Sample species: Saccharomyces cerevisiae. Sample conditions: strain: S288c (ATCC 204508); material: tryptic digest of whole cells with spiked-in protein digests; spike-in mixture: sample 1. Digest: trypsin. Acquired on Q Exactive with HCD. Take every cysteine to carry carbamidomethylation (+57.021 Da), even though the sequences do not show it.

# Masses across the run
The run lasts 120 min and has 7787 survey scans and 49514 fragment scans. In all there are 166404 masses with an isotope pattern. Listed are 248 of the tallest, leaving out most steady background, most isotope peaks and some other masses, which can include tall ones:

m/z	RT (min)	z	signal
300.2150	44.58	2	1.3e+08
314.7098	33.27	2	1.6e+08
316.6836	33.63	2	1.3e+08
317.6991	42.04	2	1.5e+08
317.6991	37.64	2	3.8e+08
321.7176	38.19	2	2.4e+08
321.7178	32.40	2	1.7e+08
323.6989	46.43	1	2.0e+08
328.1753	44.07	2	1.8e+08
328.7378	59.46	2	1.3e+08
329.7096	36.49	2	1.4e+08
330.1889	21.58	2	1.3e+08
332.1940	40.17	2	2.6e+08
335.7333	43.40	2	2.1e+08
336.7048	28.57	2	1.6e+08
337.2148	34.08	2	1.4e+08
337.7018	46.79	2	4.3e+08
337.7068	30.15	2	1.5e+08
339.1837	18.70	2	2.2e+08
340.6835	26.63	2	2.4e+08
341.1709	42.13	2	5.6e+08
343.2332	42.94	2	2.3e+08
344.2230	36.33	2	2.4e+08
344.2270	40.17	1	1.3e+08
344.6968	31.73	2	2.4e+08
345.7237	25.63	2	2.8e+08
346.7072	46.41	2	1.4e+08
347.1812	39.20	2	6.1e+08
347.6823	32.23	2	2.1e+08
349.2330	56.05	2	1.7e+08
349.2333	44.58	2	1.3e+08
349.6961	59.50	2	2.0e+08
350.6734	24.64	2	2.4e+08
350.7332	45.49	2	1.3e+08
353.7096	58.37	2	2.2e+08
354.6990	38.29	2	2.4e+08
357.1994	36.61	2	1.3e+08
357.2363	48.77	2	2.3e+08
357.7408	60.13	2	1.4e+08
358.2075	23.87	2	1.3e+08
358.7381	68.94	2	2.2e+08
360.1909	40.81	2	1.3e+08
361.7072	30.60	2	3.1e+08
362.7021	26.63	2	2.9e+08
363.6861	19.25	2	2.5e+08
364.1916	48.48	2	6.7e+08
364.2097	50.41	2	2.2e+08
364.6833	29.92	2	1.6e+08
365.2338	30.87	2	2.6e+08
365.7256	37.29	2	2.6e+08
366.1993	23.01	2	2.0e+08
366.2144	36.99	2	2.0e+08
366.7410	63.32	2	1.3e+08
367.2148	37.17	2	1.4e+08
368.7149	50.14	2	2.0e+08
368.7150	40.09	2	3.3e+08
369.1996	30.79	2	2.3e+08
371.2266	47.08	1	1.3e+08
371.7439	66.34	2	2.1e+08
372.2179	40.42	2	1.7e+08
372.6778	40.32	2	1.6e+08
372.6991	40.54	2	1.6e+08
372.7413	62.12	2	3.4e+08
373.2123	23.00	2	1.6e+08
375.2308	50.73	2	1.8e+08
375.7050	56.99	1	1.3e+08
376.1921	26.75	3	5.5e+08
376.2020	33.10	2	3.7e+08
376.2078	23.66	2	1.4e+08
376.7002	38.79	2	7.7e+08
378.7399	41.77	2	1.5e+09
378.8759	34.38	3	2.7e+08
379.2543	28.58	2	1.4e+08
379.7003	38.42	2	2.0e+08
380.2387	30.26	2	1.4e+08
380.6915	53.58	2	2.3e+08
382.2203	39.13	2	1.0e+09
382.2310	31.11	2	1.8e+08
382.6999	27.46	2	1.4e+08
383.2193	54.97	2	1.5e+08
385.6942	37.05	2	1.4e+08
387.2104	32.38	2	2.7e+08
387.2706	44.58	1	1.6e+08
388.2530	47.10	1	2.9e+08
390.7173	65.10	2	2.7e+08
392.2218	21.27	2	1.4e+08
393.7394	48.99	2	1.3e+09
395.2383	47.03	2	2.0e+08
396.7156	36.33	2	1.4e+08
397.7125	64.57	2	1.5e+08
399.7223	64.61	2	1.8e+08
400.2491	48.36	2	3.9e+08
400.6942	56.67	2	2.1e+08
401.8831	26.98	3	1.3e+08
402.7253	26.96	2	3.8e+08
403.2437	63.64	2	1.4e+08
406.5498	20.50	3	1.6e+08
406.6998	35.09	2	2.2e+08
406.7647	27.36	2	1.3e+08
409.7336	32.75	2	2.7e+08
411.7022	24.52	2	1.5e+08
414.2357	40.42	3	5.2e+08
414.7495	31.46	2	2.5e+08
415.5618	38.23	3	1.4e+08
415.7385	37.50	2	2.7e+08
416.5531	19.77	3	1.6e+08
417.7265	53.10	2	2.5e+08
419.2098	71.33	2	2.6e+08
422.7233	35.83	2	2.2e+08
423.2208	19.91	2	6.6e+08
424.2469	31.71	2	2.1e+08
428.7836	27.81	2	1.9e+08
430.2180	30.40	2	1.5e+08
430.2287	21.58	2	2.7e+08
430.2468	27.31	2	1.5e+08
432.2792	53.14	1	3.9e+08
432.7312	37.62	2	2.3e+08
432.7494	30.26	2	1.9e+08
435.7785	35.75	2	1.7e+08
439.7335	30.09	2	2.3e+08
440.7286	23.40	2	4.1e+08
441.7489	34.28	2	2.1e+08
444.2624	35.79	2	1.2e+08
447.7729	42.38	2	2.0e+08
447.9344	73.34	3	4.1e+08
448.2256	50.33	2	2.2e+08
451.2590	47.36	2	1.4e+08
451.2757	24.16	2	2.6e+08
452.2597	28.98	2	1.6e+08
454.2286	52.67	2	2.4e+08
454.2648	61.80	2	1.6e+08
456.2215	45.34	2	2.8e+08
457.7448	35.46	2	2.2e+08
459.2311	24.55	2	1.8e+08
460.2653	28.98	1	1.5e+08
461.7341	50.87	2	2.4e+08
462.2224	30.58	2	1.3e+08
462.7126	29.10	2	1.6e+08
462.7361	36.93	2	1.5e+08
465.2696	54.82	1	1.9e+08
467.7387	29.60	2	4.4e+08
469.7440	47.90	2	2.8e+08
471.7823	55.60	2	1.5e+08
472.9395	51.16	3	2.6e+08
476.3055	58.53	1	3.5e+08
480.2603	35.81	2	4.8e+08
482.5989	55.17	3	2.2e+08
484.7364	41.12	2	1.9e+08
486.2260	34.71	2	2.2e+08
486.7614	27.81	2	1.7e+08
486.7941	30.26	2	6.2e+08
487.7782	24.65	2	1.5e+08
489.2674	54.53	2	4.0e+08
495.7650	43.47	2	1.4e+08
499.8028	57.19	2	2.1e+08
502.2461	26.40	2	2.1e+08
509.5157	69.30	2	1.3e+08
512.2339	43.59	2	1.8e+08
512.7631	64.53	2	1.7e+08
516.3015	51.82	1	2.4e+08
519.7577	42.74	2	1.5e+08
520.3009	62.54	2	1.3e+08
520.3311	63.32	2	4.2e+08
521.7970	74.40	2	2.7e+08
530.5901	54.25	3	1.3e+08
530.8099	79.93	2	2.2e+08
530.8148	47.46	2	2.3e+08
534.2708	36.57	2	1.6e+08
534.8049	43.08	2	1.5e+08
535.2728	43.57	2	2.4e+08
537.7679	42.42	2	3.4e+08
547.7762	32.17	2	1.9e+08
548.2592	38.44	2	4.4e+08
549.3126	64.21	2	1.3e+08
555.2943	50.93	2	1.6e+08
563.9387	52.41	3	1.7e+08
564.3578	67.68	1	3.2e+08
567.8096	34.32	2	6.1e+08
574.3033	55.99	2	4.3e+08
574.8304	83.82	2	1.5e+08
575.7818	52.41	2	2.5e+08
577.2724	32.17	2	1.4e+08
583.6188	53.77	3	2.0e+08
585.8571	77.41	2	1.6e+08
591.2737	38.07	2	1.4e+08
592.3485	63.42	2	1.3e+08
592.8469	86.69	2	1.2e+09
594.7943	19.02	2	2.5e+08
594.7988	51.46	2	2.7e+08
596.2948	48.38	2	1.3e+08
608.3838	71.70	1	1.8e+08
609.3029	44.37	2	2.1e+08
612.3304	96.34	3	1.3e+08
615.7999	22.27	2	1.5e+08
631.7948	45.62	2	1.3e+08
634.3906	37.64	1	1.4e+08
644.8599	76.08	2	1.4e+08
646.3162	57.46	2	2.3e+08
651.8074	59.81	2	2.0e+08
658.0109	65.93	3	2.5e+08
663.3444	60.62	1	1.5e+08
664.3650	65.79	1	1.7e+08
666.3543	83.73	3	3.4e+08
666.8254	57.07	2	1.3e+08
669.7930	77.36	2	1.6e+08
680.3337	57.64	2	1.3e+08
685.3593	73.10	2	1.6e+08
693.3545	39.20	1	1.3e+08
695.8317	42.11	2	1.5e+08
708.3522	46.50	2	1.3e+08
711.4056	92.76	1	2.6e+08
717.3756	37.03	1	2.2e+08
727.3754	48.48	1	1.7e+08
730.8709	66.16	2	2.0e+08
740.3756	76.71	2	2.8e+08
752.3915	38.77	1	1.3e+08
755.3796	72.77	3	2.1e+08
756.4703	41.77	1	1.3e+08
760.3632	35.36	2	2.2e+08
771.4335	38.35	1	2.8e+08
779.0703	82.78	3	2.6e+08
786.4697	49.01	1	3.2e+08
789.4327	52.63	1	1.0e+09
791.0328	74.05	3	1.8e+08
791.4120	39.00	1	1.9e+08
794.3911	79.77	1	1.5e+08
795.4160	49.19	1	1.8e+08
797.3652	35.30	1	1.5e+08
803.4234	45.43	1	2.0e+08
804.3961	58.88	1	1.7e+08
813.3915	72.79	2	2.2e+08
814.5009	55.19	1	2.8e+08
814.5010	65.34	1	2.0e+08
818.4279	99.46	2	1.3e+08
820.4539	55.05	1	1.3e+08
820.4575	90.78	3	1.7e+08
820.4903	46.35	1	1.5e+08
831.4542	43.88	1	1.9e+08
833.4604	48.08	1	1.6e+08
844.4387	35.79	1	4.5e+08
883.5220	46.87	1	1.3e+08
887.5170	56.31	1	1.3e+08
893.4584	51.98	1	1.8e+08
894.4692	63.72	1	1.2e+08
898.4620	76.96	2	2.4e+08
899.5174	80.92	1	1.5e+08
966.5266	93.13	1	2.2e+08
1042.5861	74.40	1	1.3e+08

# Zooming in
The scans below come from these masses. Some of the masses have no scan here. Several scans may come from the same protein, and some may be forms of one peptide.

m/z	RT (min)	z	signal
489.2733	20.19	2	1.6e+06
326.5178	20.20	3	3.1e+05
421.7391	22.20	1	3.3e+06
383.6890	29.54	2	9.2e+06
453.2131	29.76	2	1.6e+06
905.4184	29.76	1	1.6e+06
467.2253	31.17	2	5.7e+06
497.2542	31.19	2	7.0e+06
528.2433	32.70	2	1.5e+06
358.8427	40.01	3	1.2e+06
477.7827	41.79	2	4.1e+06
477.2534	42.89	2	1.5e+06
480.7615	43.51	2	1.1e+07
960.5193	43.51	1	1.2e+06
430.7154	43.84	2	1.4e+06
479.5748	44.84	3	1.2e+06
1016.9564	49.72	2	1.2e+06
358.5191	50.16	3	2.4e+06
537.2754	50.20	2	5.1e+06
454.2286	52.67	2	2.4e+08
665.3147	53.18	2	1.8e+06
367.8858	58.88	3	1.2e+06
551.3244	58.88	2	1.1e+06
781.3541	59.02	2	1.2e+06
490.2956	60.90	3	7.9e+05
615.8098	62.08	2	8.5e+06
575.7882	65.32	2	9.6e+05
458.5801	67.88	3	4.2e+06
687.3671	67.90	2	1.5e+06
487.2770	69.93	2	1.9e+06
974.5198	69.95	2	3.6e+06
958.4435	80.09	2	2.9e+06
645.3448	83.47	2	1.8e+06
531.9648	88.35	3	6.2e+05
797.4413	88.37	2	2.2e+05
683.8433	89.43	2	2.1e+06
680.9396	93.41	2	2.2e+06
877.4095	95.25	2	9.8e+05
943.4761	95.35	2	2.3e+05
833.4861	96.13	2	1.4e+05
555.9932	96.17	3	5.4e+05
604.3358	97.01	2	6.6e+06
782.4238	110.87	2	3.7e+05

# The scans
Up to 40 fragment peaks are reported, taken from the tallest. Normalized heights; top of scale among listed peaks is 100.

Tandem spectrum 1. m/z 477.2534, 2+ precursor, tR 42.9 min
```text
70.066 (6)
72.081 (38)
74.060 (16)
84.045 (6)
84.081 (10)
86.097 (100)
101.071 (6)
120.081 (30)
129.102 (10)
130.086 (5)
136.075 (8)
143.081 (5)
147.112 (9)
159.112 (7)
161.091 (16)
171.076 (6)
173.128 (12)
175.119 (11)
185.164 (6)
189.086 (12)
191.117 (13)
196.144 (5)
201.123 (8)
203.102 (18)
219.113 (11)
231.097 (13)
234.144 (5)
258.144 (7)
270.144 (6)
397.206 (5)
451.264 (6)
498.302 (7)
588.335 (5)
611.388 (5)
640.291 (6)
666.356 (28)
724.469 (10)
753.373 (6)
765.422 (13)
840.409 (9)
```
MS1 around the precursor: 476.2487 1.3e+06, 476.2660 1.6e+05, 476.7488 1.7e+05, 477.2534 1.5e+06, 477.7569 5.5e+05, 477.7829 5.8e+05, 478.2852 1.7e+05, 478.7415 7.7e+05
Peak identities: 72.081 -> imm. V, 74.060 -> a1+, 84.045 -> imm. Q-NH3, 86.097 -> imm. L/I, 101.071 -> imm. Q, 136.075 -> imm. Y, 161.091 -> a2+, 171.076 -> b2-H2O+, 175.119 -> y1+, 189.086 -> b2+, 270.144 -> b3-H2O+, 451.264 -> y3+, 666.356 -> y5+, 765.422 -> y6+
First choice: TSVSQLYR
Chance of being right: 95%
Protein: DNA-directed RNA polymerase III subunit RPC1 (RPO31, P04051)

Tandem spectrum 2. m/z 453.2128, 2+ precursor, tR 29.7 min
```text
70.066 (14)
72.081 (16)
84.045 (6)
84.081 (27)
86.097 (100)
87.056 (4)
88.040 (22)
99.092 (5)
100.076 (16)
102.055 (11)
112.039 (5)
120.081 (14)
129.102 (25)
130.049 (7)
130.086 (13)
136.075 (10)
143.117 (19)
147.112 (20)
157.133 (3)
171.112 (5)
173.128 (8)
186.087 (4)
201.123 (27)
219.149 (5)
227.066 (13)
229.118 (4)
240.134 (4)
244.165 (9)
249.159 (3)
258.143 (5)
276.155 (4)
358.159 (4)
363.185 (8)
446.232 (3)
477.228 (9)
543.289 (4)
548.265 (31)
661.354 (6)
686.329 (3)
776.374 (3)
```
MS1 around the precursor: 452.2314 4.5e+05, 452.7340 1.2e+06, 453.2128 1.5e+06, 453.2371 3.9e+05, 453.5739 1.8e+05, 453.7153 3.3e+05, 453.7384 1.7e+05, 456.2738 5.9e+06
Peak identities: 84.045 -> imm. E-H2O, 84.081 -> imm. K-NH3, 86.097 -> imm. L/I, 87.056 -> imm. N, 88.040 -> imm. D, 102.055 -> a1+, 129.102 -> y1-H2O+, 130.049 -> b1+, 130.086 -> y1-NH3+, 147.112 -> y1+, 186.087 -> int(AN), 201.123 -> int(DL-CO), 227.066 -> b2-H2O+, 229.118 -> int(DL), 258.143 -> y2-H2O+, 276.155 -> y2+, 358.159 -> b3+, 363.185 -> y3+, 477.228 -> y4+, 548.265 -> y5+, 661.354 -> y6+, 776.374 -> y7+
First choice: (ac)-SDLANSEK
Chance of being right: 99%
Protein: DNA-directed RNA polymerase II subunit RPB2 (RPB2, P08518)

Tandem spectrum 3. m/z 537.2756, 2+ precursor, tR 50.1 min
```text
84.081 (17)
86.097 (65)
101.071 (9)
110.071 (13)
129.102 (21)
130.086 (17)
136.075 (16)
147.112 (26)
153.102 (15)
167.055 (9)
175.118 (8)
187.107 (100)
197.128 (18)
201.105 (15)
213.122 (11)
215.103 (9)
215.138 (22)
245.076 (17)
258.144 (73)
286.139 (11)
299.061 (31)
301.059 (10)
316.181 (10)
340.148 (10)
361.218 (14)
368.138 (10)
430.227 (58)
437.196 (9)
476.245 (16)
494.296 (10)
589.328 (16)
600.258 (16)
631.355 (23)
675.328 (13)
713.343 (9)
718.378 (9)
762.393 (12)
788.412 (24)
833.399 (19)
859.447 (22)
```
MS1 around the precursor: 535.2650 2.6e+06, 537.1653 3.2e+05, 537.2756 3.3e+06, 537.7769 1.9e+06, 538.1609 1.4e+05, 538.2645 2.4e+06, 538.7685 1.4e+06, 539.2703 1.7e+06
Peak identities: 84.081 -> imm. K-NH3, 86.097 -> imm. L/I, 110.071 -> imm. H, 129.102 -> y1-H2O+, 130.086 -> y1-NH3+, 136.075 -> imm. Y, 147.112 -> y1+, 187.107 -> a2+, 197.128 -> int(VP), 215.103 -> b2+, 316.181 -> y5++, 430.227 -> y7++, 437.196 -> int(PMHA), 494.296 -> y4+, 600.258 -> int(PMHAY), 631.355 -> y5+, 713.343 -> int(PMHAYI), 762.393 -> y6+, 859.447 -> y7+
First choice: DVPMHAYIK
Chance of being right: 99%
Protein: rRNA biogenesis protein RRP5 (RRP5, Q05022)

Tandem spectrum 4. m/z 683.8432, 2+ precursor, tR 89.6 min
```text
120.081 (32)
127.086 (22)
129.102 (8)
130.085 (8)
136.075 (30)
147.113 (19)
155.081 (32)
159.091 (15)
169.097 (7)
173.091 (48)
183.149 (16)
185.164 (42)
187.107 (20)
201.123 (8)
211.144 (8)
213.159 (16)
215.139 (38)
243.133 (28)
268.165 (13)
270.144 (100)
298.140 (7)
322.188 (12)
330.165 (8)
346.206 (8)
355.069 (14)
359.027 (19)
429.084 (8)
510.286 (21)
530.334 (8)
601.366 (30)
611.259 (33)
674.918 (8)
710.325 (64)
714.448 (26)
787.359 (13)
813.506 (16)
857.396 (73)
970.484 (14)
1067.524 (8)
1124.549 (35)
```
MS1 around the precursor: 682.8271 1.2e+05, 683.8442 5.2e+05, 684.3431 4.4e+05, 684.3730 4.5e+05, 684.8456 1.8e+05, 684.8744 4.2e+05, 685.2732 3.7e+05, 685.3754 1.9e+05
Peak identities: 120.081 -> imm. F, 215.139 -> a2+, 243.133 -> b2+, 268.165 -> int(GPL), 322.188 -> y2+, 510.286 -> b5+, 611.259 -> y4+, 710.325 -> y5+, 857.396 -> y6+, 970.484 -> y7+, 1067.524 -> y8+, 1124.549 -> y9+
First choice: LEGPLFVCEFR
Chance of being right: 99%
Protein: Chromatin structure-remodeling complex subunit RSC2 (RSC2, Q06488)

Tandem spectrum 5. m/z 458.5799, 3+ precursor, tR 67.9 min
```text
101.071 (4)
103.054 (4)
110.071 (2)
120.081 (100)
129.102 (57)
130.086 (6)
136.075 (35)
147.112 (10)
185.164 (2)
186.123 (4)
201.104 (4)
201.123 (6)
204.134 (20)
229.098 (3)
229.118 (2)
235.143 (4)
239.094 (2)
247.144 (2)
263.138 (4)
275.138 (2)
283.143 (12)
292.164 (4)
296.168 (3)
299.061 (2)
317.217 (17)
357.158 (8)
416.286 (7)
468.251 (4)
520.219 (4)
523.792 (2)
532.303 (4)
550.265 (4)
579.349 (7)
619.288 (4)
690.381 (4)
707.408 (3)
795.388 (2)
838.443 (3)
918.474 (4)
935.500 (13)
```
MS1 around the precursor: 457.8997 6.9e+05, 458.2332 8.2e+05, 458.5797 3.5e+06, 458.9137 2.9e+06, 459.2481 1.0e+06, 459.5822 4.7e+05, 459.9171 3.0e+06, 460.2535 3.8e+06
Peak identities: 101.071 -> imm. Q, 120.081 -> imm. F, 129.102 -> y1-H2O+, 130.086 -> y1-NH3+, 136.075 -> imm. Y, 147.112 -> y1+, 186.123 -> y2-H2O+, 201.104 -> int(PM-CO), 204.134 -> y2+, 229.098 -> int(PM), 235.143 -> int(YV-CO), 263.138 -> int(YV), 283.143 -> a2+, 292.164 -> int(YK), 317.217 -> y3+, 357.158 -> int(PMQ), 416.286 -> y4+, 468.251 -> y8++, 520.219 -> int(PMQY), 523.792 -> y9-NH3++, 532.303 -> y9++, 579.349 -> y5+, 619.288 -> int(PMQYV), 690.381 -> y6-NH3+, 707.408 -> y6+, 795.388 -> b6+, 838.443 -> y7+, 918.474 -> y8-NH3+, 935.500 -> y8+
First choice: FYKPMQYVLGK
Chance of being right: 99%
Protein: rRNA biogenesis protein RRP5 (RRP5, Q05022)

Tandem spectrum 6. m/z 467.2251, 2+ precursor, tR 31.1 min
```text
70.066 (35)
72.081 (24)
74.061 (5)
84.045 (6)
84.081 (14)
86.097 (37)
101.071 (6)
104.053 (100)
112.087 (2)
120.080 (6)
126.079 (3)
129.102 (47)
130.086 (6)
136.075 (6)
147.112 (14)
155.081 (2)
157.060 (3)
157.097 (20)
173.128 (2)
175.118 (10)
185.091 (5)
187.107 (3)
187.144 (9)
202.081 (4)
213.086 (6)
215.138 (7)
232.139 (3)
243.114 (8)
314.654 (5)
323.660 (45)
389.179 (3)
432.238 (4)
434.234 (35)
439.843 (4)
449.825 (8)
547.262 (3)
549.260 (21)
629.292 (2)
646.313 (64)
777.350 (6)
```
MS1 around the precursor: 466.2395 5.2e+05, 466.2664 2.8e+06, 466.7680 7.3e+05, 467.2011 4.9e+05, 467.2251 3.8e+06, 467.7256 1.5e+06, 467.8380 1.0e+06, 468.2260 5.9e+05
Peak identities: 70.066 -> imm. P, 72.081 -> imm. V, 74.061 -> imm. T, 104.053 -> imm. M, 112.087 -> imm. R-NH3, 129.102 -> a2+, 157.097 -> b2+, 175.118 -> y1+, 185.091 -> int(PD-CO), 213.086 -> int(PD), 314.654 -> y6-H2O++, 323.660 -> y6++, 389.179 -> y7++, 434.234 -> y4+, 549.260 -> y5+, 629.292 -> y6-NH3+, 646.313 -> y6+, 777.350 -> y7+
First choice: GVMPDGTTR
Chance of being right: 99%
Protein: S-(hydroxymethyl)glutathione dehydrogenase (SFA1, P32771)

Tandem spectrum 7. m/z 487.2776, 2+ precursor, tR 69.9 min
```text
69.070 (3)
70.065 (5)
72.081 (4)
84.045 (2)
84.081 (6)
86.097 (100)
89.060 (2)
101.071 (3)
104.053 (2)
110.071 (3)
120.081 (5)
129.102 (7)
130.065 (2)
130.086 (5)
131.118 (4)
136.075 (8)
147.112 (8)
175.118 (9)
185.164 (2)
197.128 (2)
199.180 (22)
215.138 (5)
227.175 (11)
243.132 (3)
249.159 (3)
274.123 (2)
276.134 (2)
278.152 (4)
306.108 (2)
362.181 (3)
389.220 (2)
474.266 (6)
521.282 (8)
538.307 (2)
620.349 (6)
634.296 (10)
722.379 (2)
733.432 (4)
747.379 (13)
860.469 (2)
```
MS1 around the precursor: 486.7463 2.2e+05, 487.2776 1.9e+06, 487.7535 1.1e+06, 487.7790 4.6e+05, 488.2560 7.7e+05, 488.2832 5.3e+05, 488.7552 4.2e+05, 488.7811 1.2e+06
Peak identities: 86.097 -> imm. L/I, 175.118 -> y1+, 199.180 -> a2+, 227.175 -> b2+, 274.123 -> int(LC), 474.266 -> y4+, 634.296 -> y5+, 747.379 -> y6+, 860.469 -> y7+
First choice: LLLCALDR
Chance of being right: 99%
Protein: DNA-directed RNA polymerase II subunit RPB2 (RPB2, P08518)

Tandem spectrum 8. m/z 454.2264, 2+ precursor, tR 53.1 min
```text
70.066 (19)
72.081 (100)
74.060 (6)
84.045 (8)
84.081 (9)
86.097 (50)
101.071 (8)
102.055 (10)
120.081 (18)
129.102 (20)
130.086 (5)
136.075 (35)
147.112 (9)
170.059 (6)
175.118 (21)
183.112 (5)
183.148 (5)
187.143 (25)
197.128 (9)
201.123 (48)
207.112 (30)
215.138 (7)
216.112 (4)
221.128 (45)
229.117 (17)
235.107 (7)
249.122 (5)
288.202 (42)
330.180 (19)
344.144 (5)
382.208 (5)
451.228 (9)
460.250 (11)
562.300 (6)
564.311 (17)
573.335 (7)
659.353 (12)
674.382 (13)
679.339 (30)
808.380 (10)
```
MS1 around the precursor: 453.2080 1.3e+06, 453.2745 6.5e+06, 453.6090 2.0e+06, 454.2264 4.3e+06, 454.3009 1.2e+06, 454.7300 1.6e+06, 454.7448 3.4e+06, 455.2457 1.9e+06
Peak identities: 72.081 -> imm. V, 84.045 -> imm. E-H2O, 86.097 -> imm. L/I, 102.055 -> imm. E, 120.081 -> imm. F, 175.118 -> y1+, 201.123 -> a2+, 229.117 -> b2+, 344.144 -> b3+, 451.228 -> y3+, 564.311 -> y4+, 679.339 -> y5+, 808.380 -> y6+
First choice: VEDLFER
Chance of being right: 80%
Protein: rRNA biogenesis protein RRP5 (RRP5, Q05022), if the peptide is right

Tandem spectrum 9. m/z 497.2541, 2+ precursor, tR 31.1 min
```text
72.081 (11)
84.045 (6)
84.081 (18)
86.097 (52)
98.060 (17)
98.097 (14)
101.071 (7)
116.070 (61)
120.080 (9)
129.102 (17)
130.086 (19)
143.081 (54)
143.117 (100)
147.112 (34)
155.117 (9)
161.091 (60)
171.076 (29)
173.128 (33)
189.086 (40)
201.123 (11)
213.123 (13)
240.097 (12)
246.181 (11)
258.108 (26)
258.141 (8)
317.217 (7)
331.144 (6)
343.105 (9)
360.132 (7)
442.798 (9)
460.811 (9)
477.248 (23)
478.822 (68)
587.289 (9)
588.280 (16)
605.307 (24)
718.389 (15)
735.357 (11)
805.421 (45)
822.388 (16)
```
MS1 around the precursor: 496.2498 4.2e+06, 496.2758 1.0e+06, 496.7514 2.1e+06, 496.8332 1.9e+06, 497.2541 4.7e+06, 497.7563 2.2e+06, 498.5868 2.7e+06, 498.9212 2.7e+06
Peak identities: 72.081 -> imm. V, 84.045 -> imm. Q-NH3, 84.081 -> imm. K-NH3, 86.097 -> imm. L/I, 101.071 -> imm. Q, 129.102 -> y1-H2O+, 130.086 -> y1-NH3+, 147.112 -> y1+, 161.091 -> a2+, 171.076 -> b2-H2O+, 173.128 -> int(SI-CO), 189.086 -> b2+, 201.123 -> int(SI), 246.181 -> y2+, 258.108 -> b3-H2O+, 317.217 -> y3+, 331.144 -> int(CAV), 360.132 -> int(QCA), 477.248 -> y4+, 588.280 -> y5-NH3+, 605.307 -> y5+, 718.389 -> y6+, 805.421 -> y7+
First choice: STSIQCAVK
Chance of being right: 99%
Protein: rRNA biogenesis protein RRP5 (RRP5, Q05022)

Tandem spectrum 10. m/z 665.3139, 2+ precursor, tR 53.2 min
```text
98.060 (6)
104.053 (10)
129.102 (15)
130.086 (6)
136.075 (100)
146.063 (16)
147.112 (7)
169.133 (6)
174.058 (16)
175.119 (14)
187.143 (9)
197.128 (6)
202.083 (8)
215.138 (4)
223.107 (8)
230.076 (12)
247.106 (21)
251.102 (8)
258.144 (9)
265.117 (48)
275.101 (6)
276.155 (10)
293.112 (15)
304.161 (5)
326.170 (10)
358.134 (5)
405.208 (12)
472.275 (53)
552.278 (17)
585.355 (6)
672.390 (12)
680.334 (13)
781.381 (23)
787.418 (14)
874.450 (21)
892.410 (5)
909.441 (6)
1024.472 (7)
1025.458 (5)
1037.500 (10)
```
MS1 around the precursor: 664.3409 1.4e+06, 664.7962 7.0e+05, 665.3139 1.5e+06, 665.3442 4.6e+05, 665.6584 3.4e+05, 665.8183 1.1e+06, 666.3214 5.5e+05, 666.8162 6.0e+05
Peak identities: 129.102 -> y1-H2O+, 130.086 -> y1-NH3+, 136.075 -> imm. Y, 147.112 -> y1+, 169.133 -> int(PV-CO), 197.128 -> int(PV), 223.107 -> int(YS-CO), 251.102 -> int(YS), 258.144 -> y2-H2O+, 265.117 -> a2+, 275.101 -> b2-H2O+, 276.155 -> y2+, 293.112 -> b2+, 326.170 -> int(PVE), 472.275 -> y4+, 585.355 -> y5+, 672.390 -> y6+, 787.418 -> y7+, 874.450 -> y8+
First choice: EYYSN(deam)SLPVEK
Chance of being right: 99%
Protein: Ribonucleoside-diphosphate reductase small chain 2 (RNR4, P49723)

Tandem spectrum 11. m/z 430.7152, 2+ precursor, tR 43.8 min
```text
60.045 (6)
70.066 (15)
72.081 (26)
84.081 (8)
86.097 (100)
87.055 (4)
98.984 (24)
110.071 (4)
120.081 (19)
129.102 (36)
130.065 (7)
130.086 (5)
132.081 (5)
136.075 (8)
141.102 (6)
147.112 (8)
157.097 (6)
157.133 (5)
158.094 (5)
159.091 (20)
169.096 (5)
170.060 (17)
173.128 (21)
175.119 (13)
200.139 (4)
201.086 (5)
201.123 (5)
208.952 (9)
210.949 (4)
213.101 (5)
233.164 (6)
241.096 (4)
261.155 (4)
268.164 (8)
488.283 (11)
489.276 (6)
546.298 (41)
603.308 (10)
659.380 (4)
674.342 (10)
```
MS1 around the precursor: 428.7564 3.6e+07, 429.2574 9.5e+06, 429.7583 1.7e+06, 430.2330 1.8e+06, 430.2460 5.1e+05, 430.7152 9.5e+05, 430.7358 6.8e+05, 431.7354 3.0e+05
Peak identities: 86.097 -> imm. L/I, 158.094 -> y1-NH3+, 159.091 -> imm. W, 175.119 -> y1+, 488.283 -> y4+, 603.308 -> y5+, 674.342 -> y6+
First choice: WADEALR
Chance of being right: 99%
Protein: GTP-binding protein RHO2 (RHO2, P06781)

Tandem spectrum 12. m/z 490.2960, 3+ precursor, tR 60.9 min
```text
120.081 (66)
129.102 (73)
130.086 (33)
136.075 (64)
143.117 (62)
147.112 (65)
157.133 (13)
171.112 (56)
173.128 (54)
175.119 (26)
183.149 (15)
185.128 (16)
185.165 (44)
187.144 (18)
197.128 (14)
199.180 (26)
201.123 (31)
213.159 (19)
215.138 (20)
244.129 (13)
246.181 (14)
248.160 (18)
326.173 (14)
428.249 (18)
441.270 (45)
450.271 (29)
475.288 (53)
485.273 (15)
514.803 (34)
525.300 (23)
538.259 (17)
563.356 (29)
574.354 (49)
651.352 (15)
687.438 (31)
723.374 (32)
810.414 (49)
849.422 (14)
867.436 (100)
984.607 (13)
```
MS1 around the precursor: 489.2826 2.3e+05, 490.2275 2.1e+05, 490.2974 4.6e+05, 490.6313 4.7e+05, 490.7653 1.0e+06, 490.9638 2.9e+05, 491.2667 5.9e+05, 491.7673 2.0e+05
Peak identities: 129.102 -> y1-H2O+, 130.086 -> y1-NH3+, 147.112 -> y1+, 201.123 -> a2+, 326.173 -> b6-H2O++, 475.288 -> y5+, 485.273 -> b4+, 574.354 -> y6+, 687.438 -> y7+, 984.607 -> y10+
First choice: IDKQPSILVGGTLK
Chance of being right: 90%
Protein: Nuclear protein STH1/NPS1 (STH1, P32597)

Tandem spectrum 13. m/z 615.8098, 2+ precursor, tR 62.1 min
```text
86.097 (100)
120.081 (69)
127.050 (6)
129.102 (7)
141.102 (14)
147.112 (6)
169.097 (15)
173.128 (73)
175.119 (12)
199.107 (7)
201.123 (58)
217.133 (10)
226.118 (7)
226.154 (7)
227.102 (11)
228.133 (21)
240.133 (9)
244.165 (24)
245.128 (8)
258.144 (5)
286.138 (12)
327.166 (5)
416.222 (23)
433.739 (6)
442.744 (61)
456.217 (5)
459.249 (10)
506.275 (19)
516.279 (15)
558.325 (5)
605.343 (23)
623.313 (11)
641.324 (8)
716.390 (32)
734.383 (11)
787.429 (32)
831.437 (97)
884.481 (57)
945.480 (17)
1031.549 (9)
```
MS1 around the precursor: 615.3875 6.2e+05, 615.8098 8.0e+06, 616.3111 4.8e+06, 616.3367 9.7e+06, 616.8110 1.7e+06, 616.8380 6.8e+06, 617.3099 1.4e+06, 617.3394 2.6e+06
Peak identities: 86.097 -> imm. L/I, 175.119 -> y1+, 258.144 -> a3+, 286.138 -> b3+, 416.222 -> y7++, 506.275 -> y4+, 605.343 -> y5+, 734.383 -> y6+, 831.437 -> y7+, 945.480 -> y8+
First choice: GDINPEVSMIR
Chance of being right: 99%
Protein: DNA-directed RNA polymerase II subunit RPB2 (RPB2, P08518)

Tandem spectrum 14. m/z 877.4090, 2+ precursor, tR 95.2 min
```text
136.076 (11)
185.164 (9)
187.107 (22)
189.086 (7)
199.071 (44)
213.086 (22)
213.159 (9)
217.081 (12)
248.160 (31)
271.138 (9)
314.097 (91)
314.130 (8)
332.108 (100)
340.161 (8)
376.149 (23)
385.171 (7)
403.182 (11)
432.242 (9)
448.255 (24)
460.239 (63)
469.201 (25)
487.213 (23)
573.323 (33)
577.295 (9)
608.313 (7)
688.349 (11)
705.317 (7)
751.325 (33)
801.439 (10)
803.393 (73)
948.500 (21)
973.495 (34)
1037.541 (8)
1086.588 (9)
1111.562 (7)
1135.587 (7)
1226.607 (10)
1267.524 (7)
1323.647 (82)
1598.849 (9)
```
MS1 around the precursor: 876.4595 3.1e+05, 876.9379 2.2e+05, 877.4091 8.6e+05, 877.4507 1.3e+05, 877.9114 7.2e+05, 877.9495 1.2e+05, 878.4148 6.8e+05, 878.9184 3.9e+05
Peak identities: 136.076 -> imm. Y, 189.086 -> a2+, 199.071 -> b2-H2O+, 213.086 -> int(PD), 217.081 -> b2+, 248.160 -> y2+, 314.097 -> b3-H2O+, 332.108 -> b3+, 376.149 -> int(PDY), 460.239 -> y4+, 573.323 -> y5+, 688.349 -> y6+, 751.325 -> int(PDYFLD), 801.439 -> y7+, 948.500 -> y8+, 1111.562 -> y9+, 1323.647 -> y11+
First choice: DTDVPDYFLDLPDTK
Chance of being right: 99%
Protein: Nuclear protein STH1/NPS1 (STH1, P32597)

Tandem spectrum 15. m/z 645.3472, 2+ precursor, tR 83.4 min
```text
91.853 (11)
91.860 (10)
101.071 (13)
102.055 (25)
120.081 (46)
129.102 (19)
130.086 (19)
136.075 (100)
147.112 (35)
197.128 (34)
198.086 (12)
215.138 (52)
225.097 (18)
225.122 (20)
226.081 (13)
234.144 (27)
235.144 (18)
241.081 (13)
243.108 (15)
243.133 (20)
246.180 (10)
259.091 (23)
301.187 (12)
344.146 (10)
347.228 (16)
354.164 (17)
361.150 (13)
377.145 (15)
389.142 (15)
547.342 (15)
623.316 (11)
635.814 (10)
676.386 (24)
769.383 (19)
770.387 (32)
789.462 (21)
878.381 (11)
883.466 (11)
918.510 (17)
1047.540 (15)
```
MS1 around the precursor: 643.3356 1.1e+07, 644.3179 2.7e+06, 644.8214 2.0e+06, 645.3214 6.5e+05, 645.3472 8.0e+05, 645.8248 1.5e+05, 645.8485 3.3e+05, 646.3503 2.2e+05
Peak identities: 102.055 -> a1+, 129.102 -> y1-H2O+, 130.086 -> y1-NH3+, 147.112 -> y1+, 215.138 -> a2+, 225.122 -> b2-H2O+, 234.144 -> y2+, 243.133 -> b2+, 347.228 -> y3+, 354.164 -> b3-H2O+, 547.342 -> y5+, 676.386 -> y6+, 789.462 -> y7+, 918.510 -> y8+
First choice: ELEEIESLISK
Chance of being right: 90%
Protein: Altered inheritance of mitochondria protein 21 (AIM21, P40563)

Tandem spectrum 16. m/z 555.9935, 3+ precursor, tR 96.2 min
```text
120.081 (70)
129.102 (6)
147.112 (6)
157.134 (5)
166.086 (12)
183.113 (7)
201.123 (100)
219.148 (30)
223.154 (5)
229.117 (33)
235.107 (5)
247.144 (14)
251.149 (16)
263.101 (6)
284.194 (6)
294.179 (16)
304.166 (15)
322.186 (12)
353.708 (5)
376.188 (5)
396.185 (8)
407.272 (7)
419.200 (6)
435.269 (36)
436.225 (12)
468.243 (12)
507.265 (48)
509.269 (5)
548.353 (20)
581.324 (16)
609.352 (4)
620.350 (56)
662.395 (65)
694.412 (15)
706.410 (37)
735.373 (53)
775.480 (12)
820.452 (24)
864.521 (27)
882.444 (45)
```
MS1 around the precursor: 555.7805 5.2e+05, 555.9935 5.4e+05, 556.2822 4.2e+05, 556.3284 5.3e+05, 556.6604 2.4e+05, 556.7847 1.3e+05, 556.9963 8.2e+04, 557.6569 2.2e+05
Peak identities: 120.081 -> imm. F, 129.102 -> y1-H2O+, 147.112 -> y1+, 223.154 -> a2+, 251.149 -> b2+, 294.179 -> y2+, 322.186 -> b3+, 353.708 -> y6++, 407.272 -> a4+, 435.269 -> b4+, 548.353 -> b5+, 609.352 -> y5+, 662.395 -> b6+, 706.410 -> y6+, 775.480 -> b7+, 820.452 -> y7+
First choice: HIAIINLANPTTIFK
Chance of being right: 99%
Protein: mRNA export factor GLE2 (GLE2, P40066)
Probable second peptide in the scan: DLFDIANFR, charge 2, m/z 555.78; its peaks: 229.117 -> b2+, 376.188 -> b3+, 436.225 -> y3+, 507.265 -> y4+, 620.350 -> y5+, 735.373 -> y6+, 882.444 -> y7+

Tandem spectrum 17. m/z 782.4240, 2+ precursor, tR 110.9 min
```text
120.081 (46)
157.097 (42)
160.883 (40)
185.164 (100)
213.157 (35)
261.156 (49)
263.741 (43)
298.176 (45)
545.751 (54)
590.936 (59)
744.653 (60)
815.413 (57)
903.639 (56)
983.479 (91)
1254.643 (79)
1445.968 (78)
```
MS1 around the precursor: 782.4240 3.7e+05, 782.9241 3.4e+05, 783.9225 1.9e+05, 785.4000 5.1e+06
Peak identities: 185.164 -> a2+, 213.157 -> b2+, 261.156 -> y2+, 298.176 -> int(PSL), 983.479 -> y8+, 1254.643 -> y11+
First choice: LVPSLADMISYINK
Chance of being right: 90%
Protein: Serine/threonine-protein kinase PSK2 (PSK2, Q08217)

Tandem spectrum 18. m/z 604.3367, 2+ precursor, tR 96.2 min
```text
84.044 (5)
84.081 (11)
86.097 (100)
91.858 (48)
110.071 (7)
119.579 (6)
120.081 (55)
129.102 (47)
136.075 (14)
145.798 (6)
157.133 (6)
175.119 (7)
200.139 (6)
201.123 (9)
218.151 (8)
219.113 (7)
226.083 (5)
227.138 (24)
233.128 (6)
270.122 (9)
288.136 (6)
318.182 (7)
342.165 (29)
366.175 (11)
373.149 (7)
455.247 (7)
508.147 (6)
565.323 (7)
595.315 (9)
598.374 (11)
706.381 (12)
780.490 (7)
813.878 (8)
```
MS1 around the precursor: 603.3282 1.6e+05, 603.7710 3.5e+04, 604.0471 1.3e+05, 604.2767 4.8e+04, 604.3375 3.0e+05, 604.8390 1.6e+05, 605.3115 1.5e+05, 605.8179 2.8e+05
Peak identities: none
First choice: none found

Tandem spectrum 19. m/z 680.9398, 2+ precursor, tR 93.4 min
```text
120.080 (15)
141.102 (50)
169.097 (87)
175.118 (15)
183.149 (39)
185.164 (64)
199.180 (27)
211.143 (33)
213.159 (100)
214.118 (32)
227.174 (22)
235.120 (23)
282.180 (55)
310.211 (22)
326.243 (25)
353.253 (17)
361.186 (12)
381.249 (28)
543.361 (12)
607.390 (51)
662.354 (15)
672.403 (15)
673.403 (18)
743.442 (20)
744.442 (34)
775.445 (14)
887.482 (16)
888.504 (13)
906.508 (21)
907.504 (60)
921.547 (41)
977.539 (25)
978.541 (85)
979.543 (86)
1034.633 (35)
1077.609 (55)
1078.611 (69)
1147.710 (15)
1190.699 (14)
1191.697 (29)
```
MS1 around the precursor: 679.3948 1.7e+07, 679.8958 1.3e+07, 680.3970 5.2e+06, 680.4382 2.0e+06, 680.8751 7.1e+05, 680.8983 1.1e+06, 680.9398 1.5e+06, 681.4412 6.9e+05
Peak identities: 185.164 -> a2+, 213.159 -> b2+, 326.243 -> b3+, 607.390 -> y5+, 921.547 -> y8+, 1034.633 -> y9+, 1147.710 -> y10+
First choice: VLILSNLPHILK with an M+1 precursor
Chance of being right: 70%
Protein: rRNA biogenesis protein RRP5 (RRP5, Q05022), if the peptide is right

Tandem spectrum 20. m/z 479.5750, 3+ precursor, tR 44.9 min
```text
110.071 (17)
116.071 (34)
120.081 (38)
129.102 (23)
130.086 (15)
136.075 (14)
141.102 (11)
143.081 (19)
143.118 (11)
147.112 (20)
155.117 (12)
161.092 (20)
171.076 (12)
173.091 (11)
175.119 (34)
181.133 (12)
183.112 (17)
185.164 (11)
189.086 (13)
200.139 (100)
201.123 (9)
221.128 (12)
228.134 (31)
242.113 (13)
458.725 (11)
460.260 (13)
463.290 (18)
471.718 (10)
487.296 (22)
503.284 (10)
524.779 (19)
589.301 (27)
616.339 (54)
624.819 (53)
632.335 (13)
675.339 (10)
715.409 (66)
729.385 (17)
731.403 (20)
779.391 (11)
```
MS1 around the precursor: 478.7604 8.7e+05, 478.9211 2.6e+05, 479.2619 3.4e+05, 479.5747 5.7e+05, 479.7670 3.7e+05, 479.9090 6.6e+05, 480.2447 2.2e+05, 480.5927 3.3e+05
Peak identities: 120.081 -> imm. F, 161.092 -> a2+, 171.076 -> b2-H2O+, 175.119 -> y1+, 189.086 -> b2+, 242.113 -> b3-H2O+, 460.260 -> y7++, 524.779 -> y8++, 589.301 -> y9++, 624.819 -> y10++, 675.339 -> y11++
First choice: STAEEQEAFLRR
Chance of being right: 99%
Protein: Nuclear protein STH1/NPS1 (STH1, P32597)

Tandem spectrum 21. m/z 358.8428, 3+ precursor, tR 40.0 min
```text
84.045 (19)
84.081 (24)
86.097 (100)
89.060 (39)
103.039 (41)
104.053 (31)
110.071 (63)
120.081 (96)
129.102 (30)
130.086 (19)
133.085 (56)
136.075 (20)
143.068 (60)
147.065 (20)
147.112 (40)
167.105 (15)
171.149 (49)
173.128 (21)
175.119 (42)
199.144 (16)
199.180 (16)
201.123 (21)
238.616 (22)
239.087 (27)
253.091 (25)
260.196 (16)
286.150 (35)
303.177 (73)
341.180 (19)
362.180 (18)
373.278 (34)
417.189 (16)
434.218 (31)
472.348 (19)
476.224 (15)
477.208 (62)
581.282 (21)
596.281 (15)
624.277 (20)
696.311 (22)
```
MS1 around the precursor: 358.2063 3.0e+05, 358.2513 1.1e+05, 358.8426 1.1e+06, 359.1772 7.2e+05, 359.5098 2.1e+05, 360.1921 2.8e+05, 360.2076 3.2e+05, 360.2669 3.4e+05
Peak identities: 84.045 -> imm. Q-NH3, 86.097 -> imm. L/I, 104.053 -> imm. M, 110.071 -> imm. H, 120.081 -> imm. F, 175.119 -> y1+, 238.616 -> b4-H2O++, 253.091 -> int(HD), 286.150 -> y2-NH3+, 303.177 -> y2+, 362.180 -> b3-NH3+, 417.189 -> y6++, 434.218 -> y3+, 476.224 -> b4-H2O+, 477.208 -> b4-NH3+, 581.282 -> y4+, 624.277 -> b5-NH3+, 696.311 -> y5+
First choice: QIHDFMQR
Chance of being right: 99%
Protein: Monoglyceride lipase (YJU3, P28321)

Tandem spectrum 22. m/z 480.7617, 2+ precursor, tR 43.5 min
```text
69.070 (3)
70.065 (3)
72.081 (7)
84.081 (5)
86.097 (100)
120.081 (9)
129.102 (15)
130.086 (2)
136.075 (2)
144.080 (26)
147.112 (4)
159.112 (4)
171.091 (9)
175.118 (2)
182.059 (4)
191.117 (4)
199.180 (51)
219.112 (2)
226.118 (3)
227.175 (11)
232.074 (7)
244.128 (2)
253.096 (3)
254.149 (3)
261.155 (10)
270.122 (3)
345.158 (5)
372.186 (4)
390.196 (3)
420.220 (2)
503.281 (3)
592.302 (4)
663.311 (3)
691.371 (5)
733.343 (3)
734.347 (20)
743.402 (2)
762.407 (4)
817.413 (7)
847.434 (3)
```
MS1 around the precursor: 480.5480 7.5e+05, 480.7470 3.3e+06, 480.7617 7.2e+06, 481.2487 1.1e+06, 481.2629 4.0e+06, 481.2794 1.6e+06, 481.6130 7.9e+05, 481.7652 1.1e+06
Peak identities: 84.081 -> imm. K-NH3, 86.097 -> imm. L/I, 129.102 -> y1-H2O+, 130.086 -> y1-NH3+, 147.112 -> y1+, 199.180 -> a2+, 227.175 -> b2+, 232.074 -> int(AC), 244.128 -> y2-NH3+, 261.155 -> y2+, 345.158 -> int(IAC), 372.186 -> y3-H2O+, 390.196 -> y3+, 503.281 -> y4+, 663.311 -> y5+, 734.347 -> y6+, 847.434 -> y7+
First choice: IIACLENK
Chance of being right: 99%
Protein: rRNA biogenesis protein RRP5 (RRP5, Q05022)

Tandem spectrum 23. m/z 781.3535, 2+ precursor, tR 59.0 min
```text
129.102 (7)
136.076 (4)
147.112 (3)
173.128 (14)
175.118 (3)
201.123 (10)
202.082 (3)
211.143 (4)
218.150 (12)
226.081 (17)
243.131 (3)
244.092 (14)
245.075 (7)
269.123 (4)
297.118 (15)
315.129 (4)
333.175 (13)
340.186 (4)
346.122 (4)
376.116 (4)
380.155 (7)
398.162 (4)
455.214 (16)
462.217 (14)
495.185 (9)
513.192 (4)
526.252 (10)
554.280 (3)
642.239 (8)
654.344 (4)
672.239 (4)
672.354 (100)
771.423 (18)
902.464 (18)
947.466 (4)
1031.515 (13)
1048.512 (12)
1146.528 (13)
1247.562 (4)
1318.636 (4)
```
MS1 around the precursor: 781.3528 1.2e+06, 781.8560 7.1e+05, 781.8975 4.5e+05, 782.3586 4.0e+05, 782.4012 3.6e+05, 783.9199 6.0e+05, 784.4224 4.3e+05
Peak identities: 129.102 -> y1-H2O+, 147.112 -> y1+, 201.123 -> y2-NH3+, 211.143 -> int(PI), 218.150 -> y2+, 226.081 -> b2-H2O+, 243.131 -> int(IE), 244.092 -> b2+, 245.075 -> int(DE), 297.118 -> b3-H2O+, 315.129 -> b3+, 333.175 -> y3+, 340.186 -> int(PIE), 346.122 -> int(TDE), 376.116 -> int(DEM), 398.162 -> b4-H2O+, 455.214 -> int(PIED), 462.217 -> y4+, 513.192 -> b5-H2O+, 526.252 -> int(PIEDA), 642.239 -> b6-H2O+, 654.344 -> y6-H2O+, 672.354 -> y6+, 771.423 -> y7+, 902.464 -> y8+, 1031.515 -> y9+, 1146.528 -> y10+
First choice: ENATDEMVPIEDAK
Chance of being right: 99%
Protein: GTP-binding protein RHO2 (RHO2, P06781)

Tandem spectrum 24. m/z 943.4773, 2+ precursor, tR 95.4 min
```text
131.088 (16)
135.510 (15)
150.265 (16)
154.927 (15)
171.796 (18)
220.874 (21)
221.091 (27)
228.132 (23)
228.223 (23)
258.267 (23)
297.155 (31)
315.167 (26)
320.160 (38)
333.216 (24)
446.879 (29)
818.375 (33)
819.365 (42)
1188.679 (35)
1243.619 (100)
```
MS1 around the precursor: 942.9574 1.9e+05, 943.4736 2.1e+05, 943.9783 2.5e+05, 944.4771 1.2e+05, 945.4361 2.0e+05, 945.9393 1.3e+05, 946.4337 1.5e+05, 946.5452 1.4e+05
Peak identities: 228.132 -> b2+, 297.155 -> b3-H2O+, 315.167 -> b3+, 333.216 -> y3+, 1243.619 -> y11+
First choice: LNSASAVACGYLQAFVSK
Chance of being right: 60%
Protein: Mitochondrial outer membrane protein OM14 (OM14, P38325), if the peptide is right

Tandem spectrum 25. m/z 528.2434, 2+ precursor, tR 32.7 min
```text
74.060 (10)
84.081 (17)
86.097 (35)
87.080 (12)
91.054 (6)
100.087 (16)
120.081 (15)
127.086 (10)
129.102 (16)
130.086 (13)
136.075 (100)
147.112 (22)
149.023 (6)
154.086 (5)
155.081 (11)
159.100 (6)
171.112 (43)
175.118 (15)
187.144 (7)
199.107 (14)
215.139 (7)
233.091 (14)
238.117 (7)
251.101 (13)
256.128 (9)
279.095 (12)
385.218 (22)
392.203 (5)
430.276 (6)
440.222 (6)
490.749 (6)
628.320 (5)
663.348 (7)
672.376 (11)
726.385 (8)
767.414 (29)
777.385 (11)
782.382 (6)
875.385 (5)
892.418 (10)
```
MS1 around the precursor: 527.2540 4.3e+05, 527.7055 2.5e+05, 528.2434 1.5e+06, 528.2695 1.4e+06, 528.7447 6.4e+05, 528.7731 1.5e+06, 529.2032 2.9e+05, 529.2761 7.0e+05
Peak identities: 84.081 -> imm. K-NH3, 86.097 -> imm. L/I, 129.102 -> y1-H2O+, 130.086 -> y1-NH3+, 136.075 -> imm. Y, 147.112 -> y1+, 251.101 -> a2+, 279.095 -> b2+, 663.348 -> y6+, 777.385 -> y7+, 875.385 -> y8-NH3+, 892.418 -> y8+
First choice: YDNSGCLVK
Chance of being right: 99%
Protein: DNA-directed RNA polymerase III subunit RPC1 (RPO31, P04051)

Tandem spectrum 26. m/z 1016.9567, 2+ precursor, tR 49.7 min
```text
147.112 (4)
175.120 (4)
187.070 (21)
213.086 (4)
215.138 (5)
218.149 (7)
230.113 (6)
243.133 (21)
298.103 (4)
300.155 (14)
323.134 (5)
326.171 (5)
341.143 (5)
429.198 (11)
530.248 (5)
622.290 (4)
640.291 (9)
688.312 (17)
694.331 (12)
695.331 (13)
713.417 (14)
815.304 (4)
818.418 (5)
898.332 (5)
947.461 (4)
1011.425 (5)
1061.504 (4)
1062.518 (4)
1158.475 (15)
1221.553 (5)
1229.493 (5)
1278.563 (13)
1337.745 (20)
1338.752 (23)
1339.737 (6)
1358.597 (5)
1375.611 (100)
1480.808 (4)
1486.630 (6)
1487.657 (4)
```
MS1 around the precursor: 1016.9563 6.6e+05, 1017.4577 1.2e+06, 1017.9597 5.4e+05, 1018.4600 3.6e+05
Peak identities: 147.112 -> y1+, 187.070 -> b2+, 215.138 -> int(TL), 218.149 -> y2+, 230.113 -> int(TQ), 243.133 -> int(EL), 300.155 -> b3+, 429.198 -> b4+, 530.248 -> b5+, 640.291 -> b6-H2O+, 688.312 -> y12++, 818.418 -> y7+, 947.461 -> y8+, 1061.504 -> y9+, 1221.553 -> y10+, 1278.563 -> y11+, 1358.597 -> y12-NH3+, 1375.611 -> y12+, 1486.630 -> y13-NH3+
First choice: GELETQPGCNEEQTLEAK
Chance of being right: 99%
Protein: DNA-directed RNA polymerase III subunit RPC1 (RPO31, P04051)

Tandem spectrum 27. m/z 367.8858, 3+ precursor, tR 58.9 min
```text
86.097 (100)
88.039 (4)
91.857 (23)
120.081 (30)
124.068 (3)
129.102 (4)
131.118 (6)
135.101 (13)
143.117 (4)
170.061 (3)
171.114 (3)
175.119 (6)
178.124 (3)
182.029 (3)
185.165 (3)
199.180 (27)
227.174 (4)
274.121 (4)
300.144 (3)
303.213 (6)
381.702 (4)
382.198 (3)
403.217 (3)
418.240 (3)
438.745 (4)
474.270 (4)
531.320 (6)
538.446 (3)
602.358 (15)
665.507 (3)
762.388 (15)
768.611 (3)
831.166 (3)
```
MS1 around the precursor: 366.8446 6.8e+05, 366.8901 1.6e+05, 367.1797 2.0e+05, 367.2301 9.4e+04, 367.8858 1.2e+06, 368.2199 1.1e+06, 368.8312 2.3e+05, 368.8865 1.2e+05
Relative to scan 7, the neutral mass is about 128.09 Da heavier. Recurring here: that scan's b2+. Shifted by that mass: that scan's y1+ to 303.213 (y2+ here), y4+ to 602.358 (y5+ here), y5+ to 762.388 (y6+ here).
Peak identities: 86.097 -> imm. L/I, 88.039 -> imm. D, 129.102 -> y1-H2O+, 199.180 -> a2+, 227.174 -> b2+, 274.121 -> int(LC), 303.213 -> y2+, 381.702 -> y6++, 418.240 -> y3+, 531.320 -> y4+, 602.358 -> y5+, 762.388 -> y6+
First choice: LLLCALDRK
Chance of being right: 99%
Protein: DNA-directed RNA polymerase II subunit RPB2 (RPB2, P08518)

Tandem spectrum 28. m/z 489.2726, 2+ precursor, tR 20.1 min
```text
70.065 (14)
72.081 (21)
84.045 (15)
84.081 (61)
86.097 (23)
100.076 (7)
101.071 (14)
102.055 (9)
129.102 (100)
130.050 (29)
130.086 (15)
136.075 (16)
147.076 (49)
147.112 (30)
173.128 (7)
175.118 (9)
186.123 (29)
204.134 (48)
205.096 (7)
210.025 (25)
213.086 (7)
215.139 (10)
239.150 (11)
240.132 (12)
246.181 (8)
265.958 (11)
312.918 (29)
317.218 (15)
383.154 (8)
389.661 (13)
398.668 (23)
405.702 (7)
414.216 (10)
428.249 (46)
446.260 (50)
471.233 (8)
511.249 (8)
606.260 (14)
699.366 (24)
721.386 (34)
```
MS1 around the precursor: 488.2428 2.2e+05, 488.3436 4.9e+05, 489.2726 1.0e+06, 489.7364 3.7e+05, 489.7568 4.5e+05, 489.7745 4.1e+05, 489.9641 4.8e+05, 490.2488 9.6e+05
Peak identities: 70.065 -> imm. P, 84.045 -> imm. Q-NH3, 84.081 -> imm. K-NH3, 86.097 -> imm. L/I, 101.071 -> imm. Q, 129.102 -> y1-H2O+, 130.086 -> y1-NH3+, 136.075 -> imm. Y, 147.112 -> y1+, 239.150 -> b2-H2O+, 240.132 -> b2-NH3+, 511.249 -> y4+, 721.386 -> y6+
First choice: KQPLSNYK
Chance of being right: 90%
Protein: rRNA biogenesis protein RRP5 (RRP5, Q05022)

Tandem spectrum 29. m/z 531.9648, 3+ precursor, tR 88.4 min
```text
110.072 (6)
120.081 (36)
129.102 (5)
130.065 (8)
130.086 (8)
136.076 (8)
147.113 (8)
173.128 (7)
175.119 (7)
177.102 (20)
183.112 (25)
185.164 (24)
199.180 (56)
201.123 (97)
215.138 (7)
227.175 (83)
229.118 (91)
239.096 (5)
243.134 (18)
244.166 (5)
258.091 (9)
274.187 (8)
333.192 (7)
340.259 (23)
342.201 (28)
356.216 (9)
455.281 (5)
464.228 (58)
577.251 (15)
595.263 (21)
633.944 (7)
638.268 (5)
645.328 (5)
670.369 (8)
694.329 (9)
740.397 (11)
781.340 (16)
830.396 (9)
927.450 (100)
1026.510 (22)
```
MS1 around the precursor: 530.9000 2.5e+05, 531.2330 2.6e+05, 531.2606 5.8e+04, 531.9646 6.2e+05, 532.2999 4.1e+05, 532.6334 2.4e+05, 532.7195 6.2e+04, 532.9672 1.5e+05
Peak identities: 110.072 -> imm. H, 129.102 -> y1-H2O+, 130.086 -> y1-NH3+, 147.113 -> y1+, 199.180 -> int(LI-CO), 201.123 -> a2+, 215.138 -> int(EL-CO), 227.175 -> int(LI), 229.118 -> b2+, 243.134 -> int(EL), 258.091 -> int(PC), 333.192 -> y2+, 340.259 -> int(LIL), 342.201 -> b3+, 356.216 -> int(ELI), 455.281 -> b4+, 464.228 -> y7++, 595.263 -> int(PCHSI), 670.369 -> y5+, 781.340 -> int(PCHSIW), 830.396 -> y6+, 927.450 -> y7+, 1026.510 -> y8+
First choice: VELILVPCHSIWK
Chance of being right: 99%
Protein: Uncharacterized protein YOR238W (YOR238W, Q08634)

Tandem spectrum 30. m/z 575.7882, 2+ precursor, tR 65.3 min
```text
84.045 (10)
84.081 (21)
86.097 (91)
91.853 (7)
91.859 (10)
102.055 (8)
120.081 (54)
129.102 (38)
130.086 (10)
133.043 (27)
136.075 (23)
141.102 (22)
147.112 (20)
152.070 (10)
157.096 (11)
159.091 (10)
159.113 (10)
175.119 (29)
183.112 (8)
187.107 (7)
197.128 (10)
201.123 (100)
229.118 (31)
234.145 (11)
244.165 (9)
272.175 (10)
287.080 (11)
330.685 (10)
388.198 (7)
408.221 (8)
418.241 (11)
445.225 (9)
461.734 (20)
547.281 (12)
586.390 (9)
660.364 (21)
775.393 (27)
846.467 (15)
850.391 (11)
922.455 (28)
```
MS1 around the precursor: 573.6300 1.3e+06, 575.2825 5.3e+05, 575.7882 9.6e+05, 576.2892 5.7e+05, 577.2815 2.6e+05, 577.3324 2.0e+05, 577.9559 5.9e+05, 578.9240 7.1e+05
Peak identities: 84.045 -> imm. E-H2O, 84.081 -> imm. K-NH3, 86.097 -> imm. L/I, 102.055 -> imm. E, 120.081 -> imm. F, 175.119 -> y1+, 201.123 -> a2+, 229.118 -> b2+, 330.685 -> y5++, 388.198 -> y6++, 418.241 -> y3+, 461.734 -> y7++, 547.281 -> y4+, 660.364 -> y5+, 775.393 -> y6+, 922.455 -> y7+
First choice: DLFDLEKDR
Chance of being right: 99%
Protein: DNA-directed RNA polymerase III subunit RPC1 (RPO31, P04051)

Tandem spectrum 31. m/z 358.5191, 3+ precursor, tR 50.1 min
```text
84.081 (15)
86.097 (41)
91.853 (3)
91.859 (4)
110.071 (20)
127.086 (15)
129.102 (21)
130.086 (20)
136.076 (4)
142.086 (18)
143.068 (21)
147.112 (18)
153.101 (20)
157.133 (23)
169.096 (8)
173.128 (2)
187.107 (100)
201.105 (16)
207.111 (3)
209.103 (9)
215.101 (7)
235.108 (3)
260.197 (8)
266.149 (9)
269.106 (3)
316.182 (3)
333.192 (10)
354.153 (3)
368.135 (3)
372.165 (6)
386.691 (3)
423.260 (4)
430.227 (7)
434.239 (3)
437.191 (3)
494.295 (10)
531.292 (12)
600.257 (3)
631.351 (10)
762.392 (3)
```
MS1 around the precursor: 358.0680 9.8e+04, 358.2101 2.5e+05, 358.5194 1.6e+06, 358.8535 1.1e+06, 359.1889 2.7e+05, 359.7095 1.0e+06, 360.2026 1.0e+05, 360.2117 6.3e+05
The same neutral mass as scan 3, at another charge and at about the same time. Shared peaks include that scan's b2+, y1+, y4+, y5+, y5++, y6+ and y7++.
Peak identities: 84.081 -> imm. K-NH3, 86.097 -> imm. L/I, 110.071 -> imm. H, 129.102 -> y1-H2O+, 130.086 -> y1-NH3+, 136.076 -> imm. Y, 147.112 -> y1+, 187.107 -> a2+, 207.111 -> int(AY-CO), 209.103 -> int(HA), 215.101 -> b2+, 235.108 -> int(AY), 260.197 -> y2+, 269.106 -> int(MH), 316.182 -> y5++, 372.165 -> int(HAY), 423.260 -> y3+, 430.227 -> y7++, 437.191 -> int(PMHA), 494.295 -> y4+, 600.257 -> int(PMHAY), 631.351 -> y5+, 762.392 -> y6+
First choice: DVPMHAYIK
Chance of being right: 99%
Protein: rRNA biogenesis protein RRP5 (RRP5, Q05022)

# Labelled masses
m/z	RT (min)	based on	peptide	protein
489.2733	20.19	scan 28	KQPLSNYK	RRP5
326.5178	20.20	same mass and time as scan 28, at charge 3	KQPLSNYK	RRP5
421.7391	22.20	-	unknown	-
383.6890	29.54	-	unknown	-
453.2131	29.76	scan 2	(ac)-SDLANSEK	RPB2
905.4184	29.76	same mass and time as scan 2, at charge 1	(ac)-SDLANSEK	RPB2
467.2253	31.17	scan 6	GVMPDGTTR	SFA1
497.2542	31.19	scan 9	STSIQCAVK	RRP5
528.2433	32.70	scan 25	YDNSGCLVK	RPO31
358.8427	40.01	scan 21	QIHDFMQR	YJU3
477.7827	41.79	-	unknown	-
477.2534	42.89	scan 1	TSVSQLYR	RPO31
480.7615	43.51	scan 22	IIACLENK	RRP5
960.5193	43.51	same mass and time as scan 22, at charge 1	IIACLENK	RRP5
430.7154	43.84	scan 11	WADEALR	RHO2
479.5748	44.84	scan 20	STAEEQEAFLRR	STH1
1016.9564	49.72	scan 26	GELETQPGCNEEQTLEAK	RPO31
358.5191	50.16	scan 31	DVPMHAYIK	RRP5
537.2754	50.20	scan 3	DVPMHAYIK	RRP5
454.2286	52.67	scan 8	VEDLFER (uncertain)	RRP5, if the peptide is right
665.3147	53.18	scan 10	EYYSN(deam)SLPVEK	RNR4
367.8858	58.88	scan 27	LLLCALDRK	RPB2
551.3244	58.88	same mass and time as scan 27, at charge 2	LLLCALDRK	RPB2
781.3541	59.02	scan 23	ENATDEMVPIEDAK	RHO2
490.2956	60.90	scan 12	IDKQPSILVGGTLK	STH1
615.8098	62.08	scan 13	GDINPEVSMIR	RPB2
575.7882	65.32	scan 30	DLFDLEKDR	RPO31
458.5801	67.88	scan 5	FYKPMQYVLGK	RRP5
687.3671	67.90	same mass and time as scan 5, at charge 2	FYKPMQYVLGK	RRP5
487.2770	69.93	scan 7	LLLCALDR	RPB2
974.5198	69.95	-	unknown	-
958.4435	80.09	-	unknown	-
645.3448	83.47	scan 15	ELEEIESLISK	AIM21
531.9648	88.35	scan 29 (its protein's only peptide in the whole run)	VELILVPCHSIWK	YOR238W (rests on one peptide)
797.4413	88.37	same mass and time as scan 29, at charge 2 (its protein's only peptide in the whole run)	VELILVPCHSIWK	YOR238W (rests on one peptide)
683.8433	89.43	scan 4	LEGPLFVCEFR	RSC2
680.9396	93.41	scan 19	VLILSNLPHILK with an M+1 precursor (uncertain)	RRP5, if the peptide is right
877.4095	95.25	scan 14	DTDVPDYFLDLPDTK	STH1
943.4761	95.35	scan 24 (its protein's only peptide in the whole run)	LNSASAVACGYLQAFVSK (uncertain)	OM14, if the peptide is right (rests on one peptide)
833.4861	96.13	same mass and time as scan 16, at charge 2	HIAIINLANPTTIFK	GLE2
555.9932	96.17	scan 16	HIAIINLANPTTIFK	GLE2
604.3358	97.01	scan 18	unknown	-
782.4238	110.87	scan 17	LVPSLADMISYINK	PSK2

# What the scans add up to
- Scans 1, 25, 26 and 30: 4 peptides of DNA-directed RNA polymerase III subunit RPC1 (RPO31, P04051). These scans cover residues 38-46, 748-765, 977-985 and 1054-1061 of its 1460 residues.
- Scans 2, 7, 13 and 27: 4 peptides of DNA-directed RNA polymerase II subunit RPB2 (RPB2, P08518). These scans cover residues 2-9, 385-393 and 607-617 of its 1224 residues.
- Scans 3, 5, 9, 22, 28 and 31: 5 peptides of rRNA biogenesis protein RRP5 (RRP5, Q05022). These scans cover residues 256-264, 392-399, 794-802, 938-945 and 1220-1230 of its 1729 residues. Scans 8 and 19 may belong here too.
- Scans 11 and 23: 2 peptides of GTP-binding protein RHO2 (RHO2, P06781). These scans cover residues 101-107 and 131-144 of its 192 residues.
- Scans 12, 14 and 20: 3 peptides of Nuclear protein STH1/NPS1 (STH1, P32597). These scans cover residues 128-142, 458-471 and 949-960 of its 1359 residues.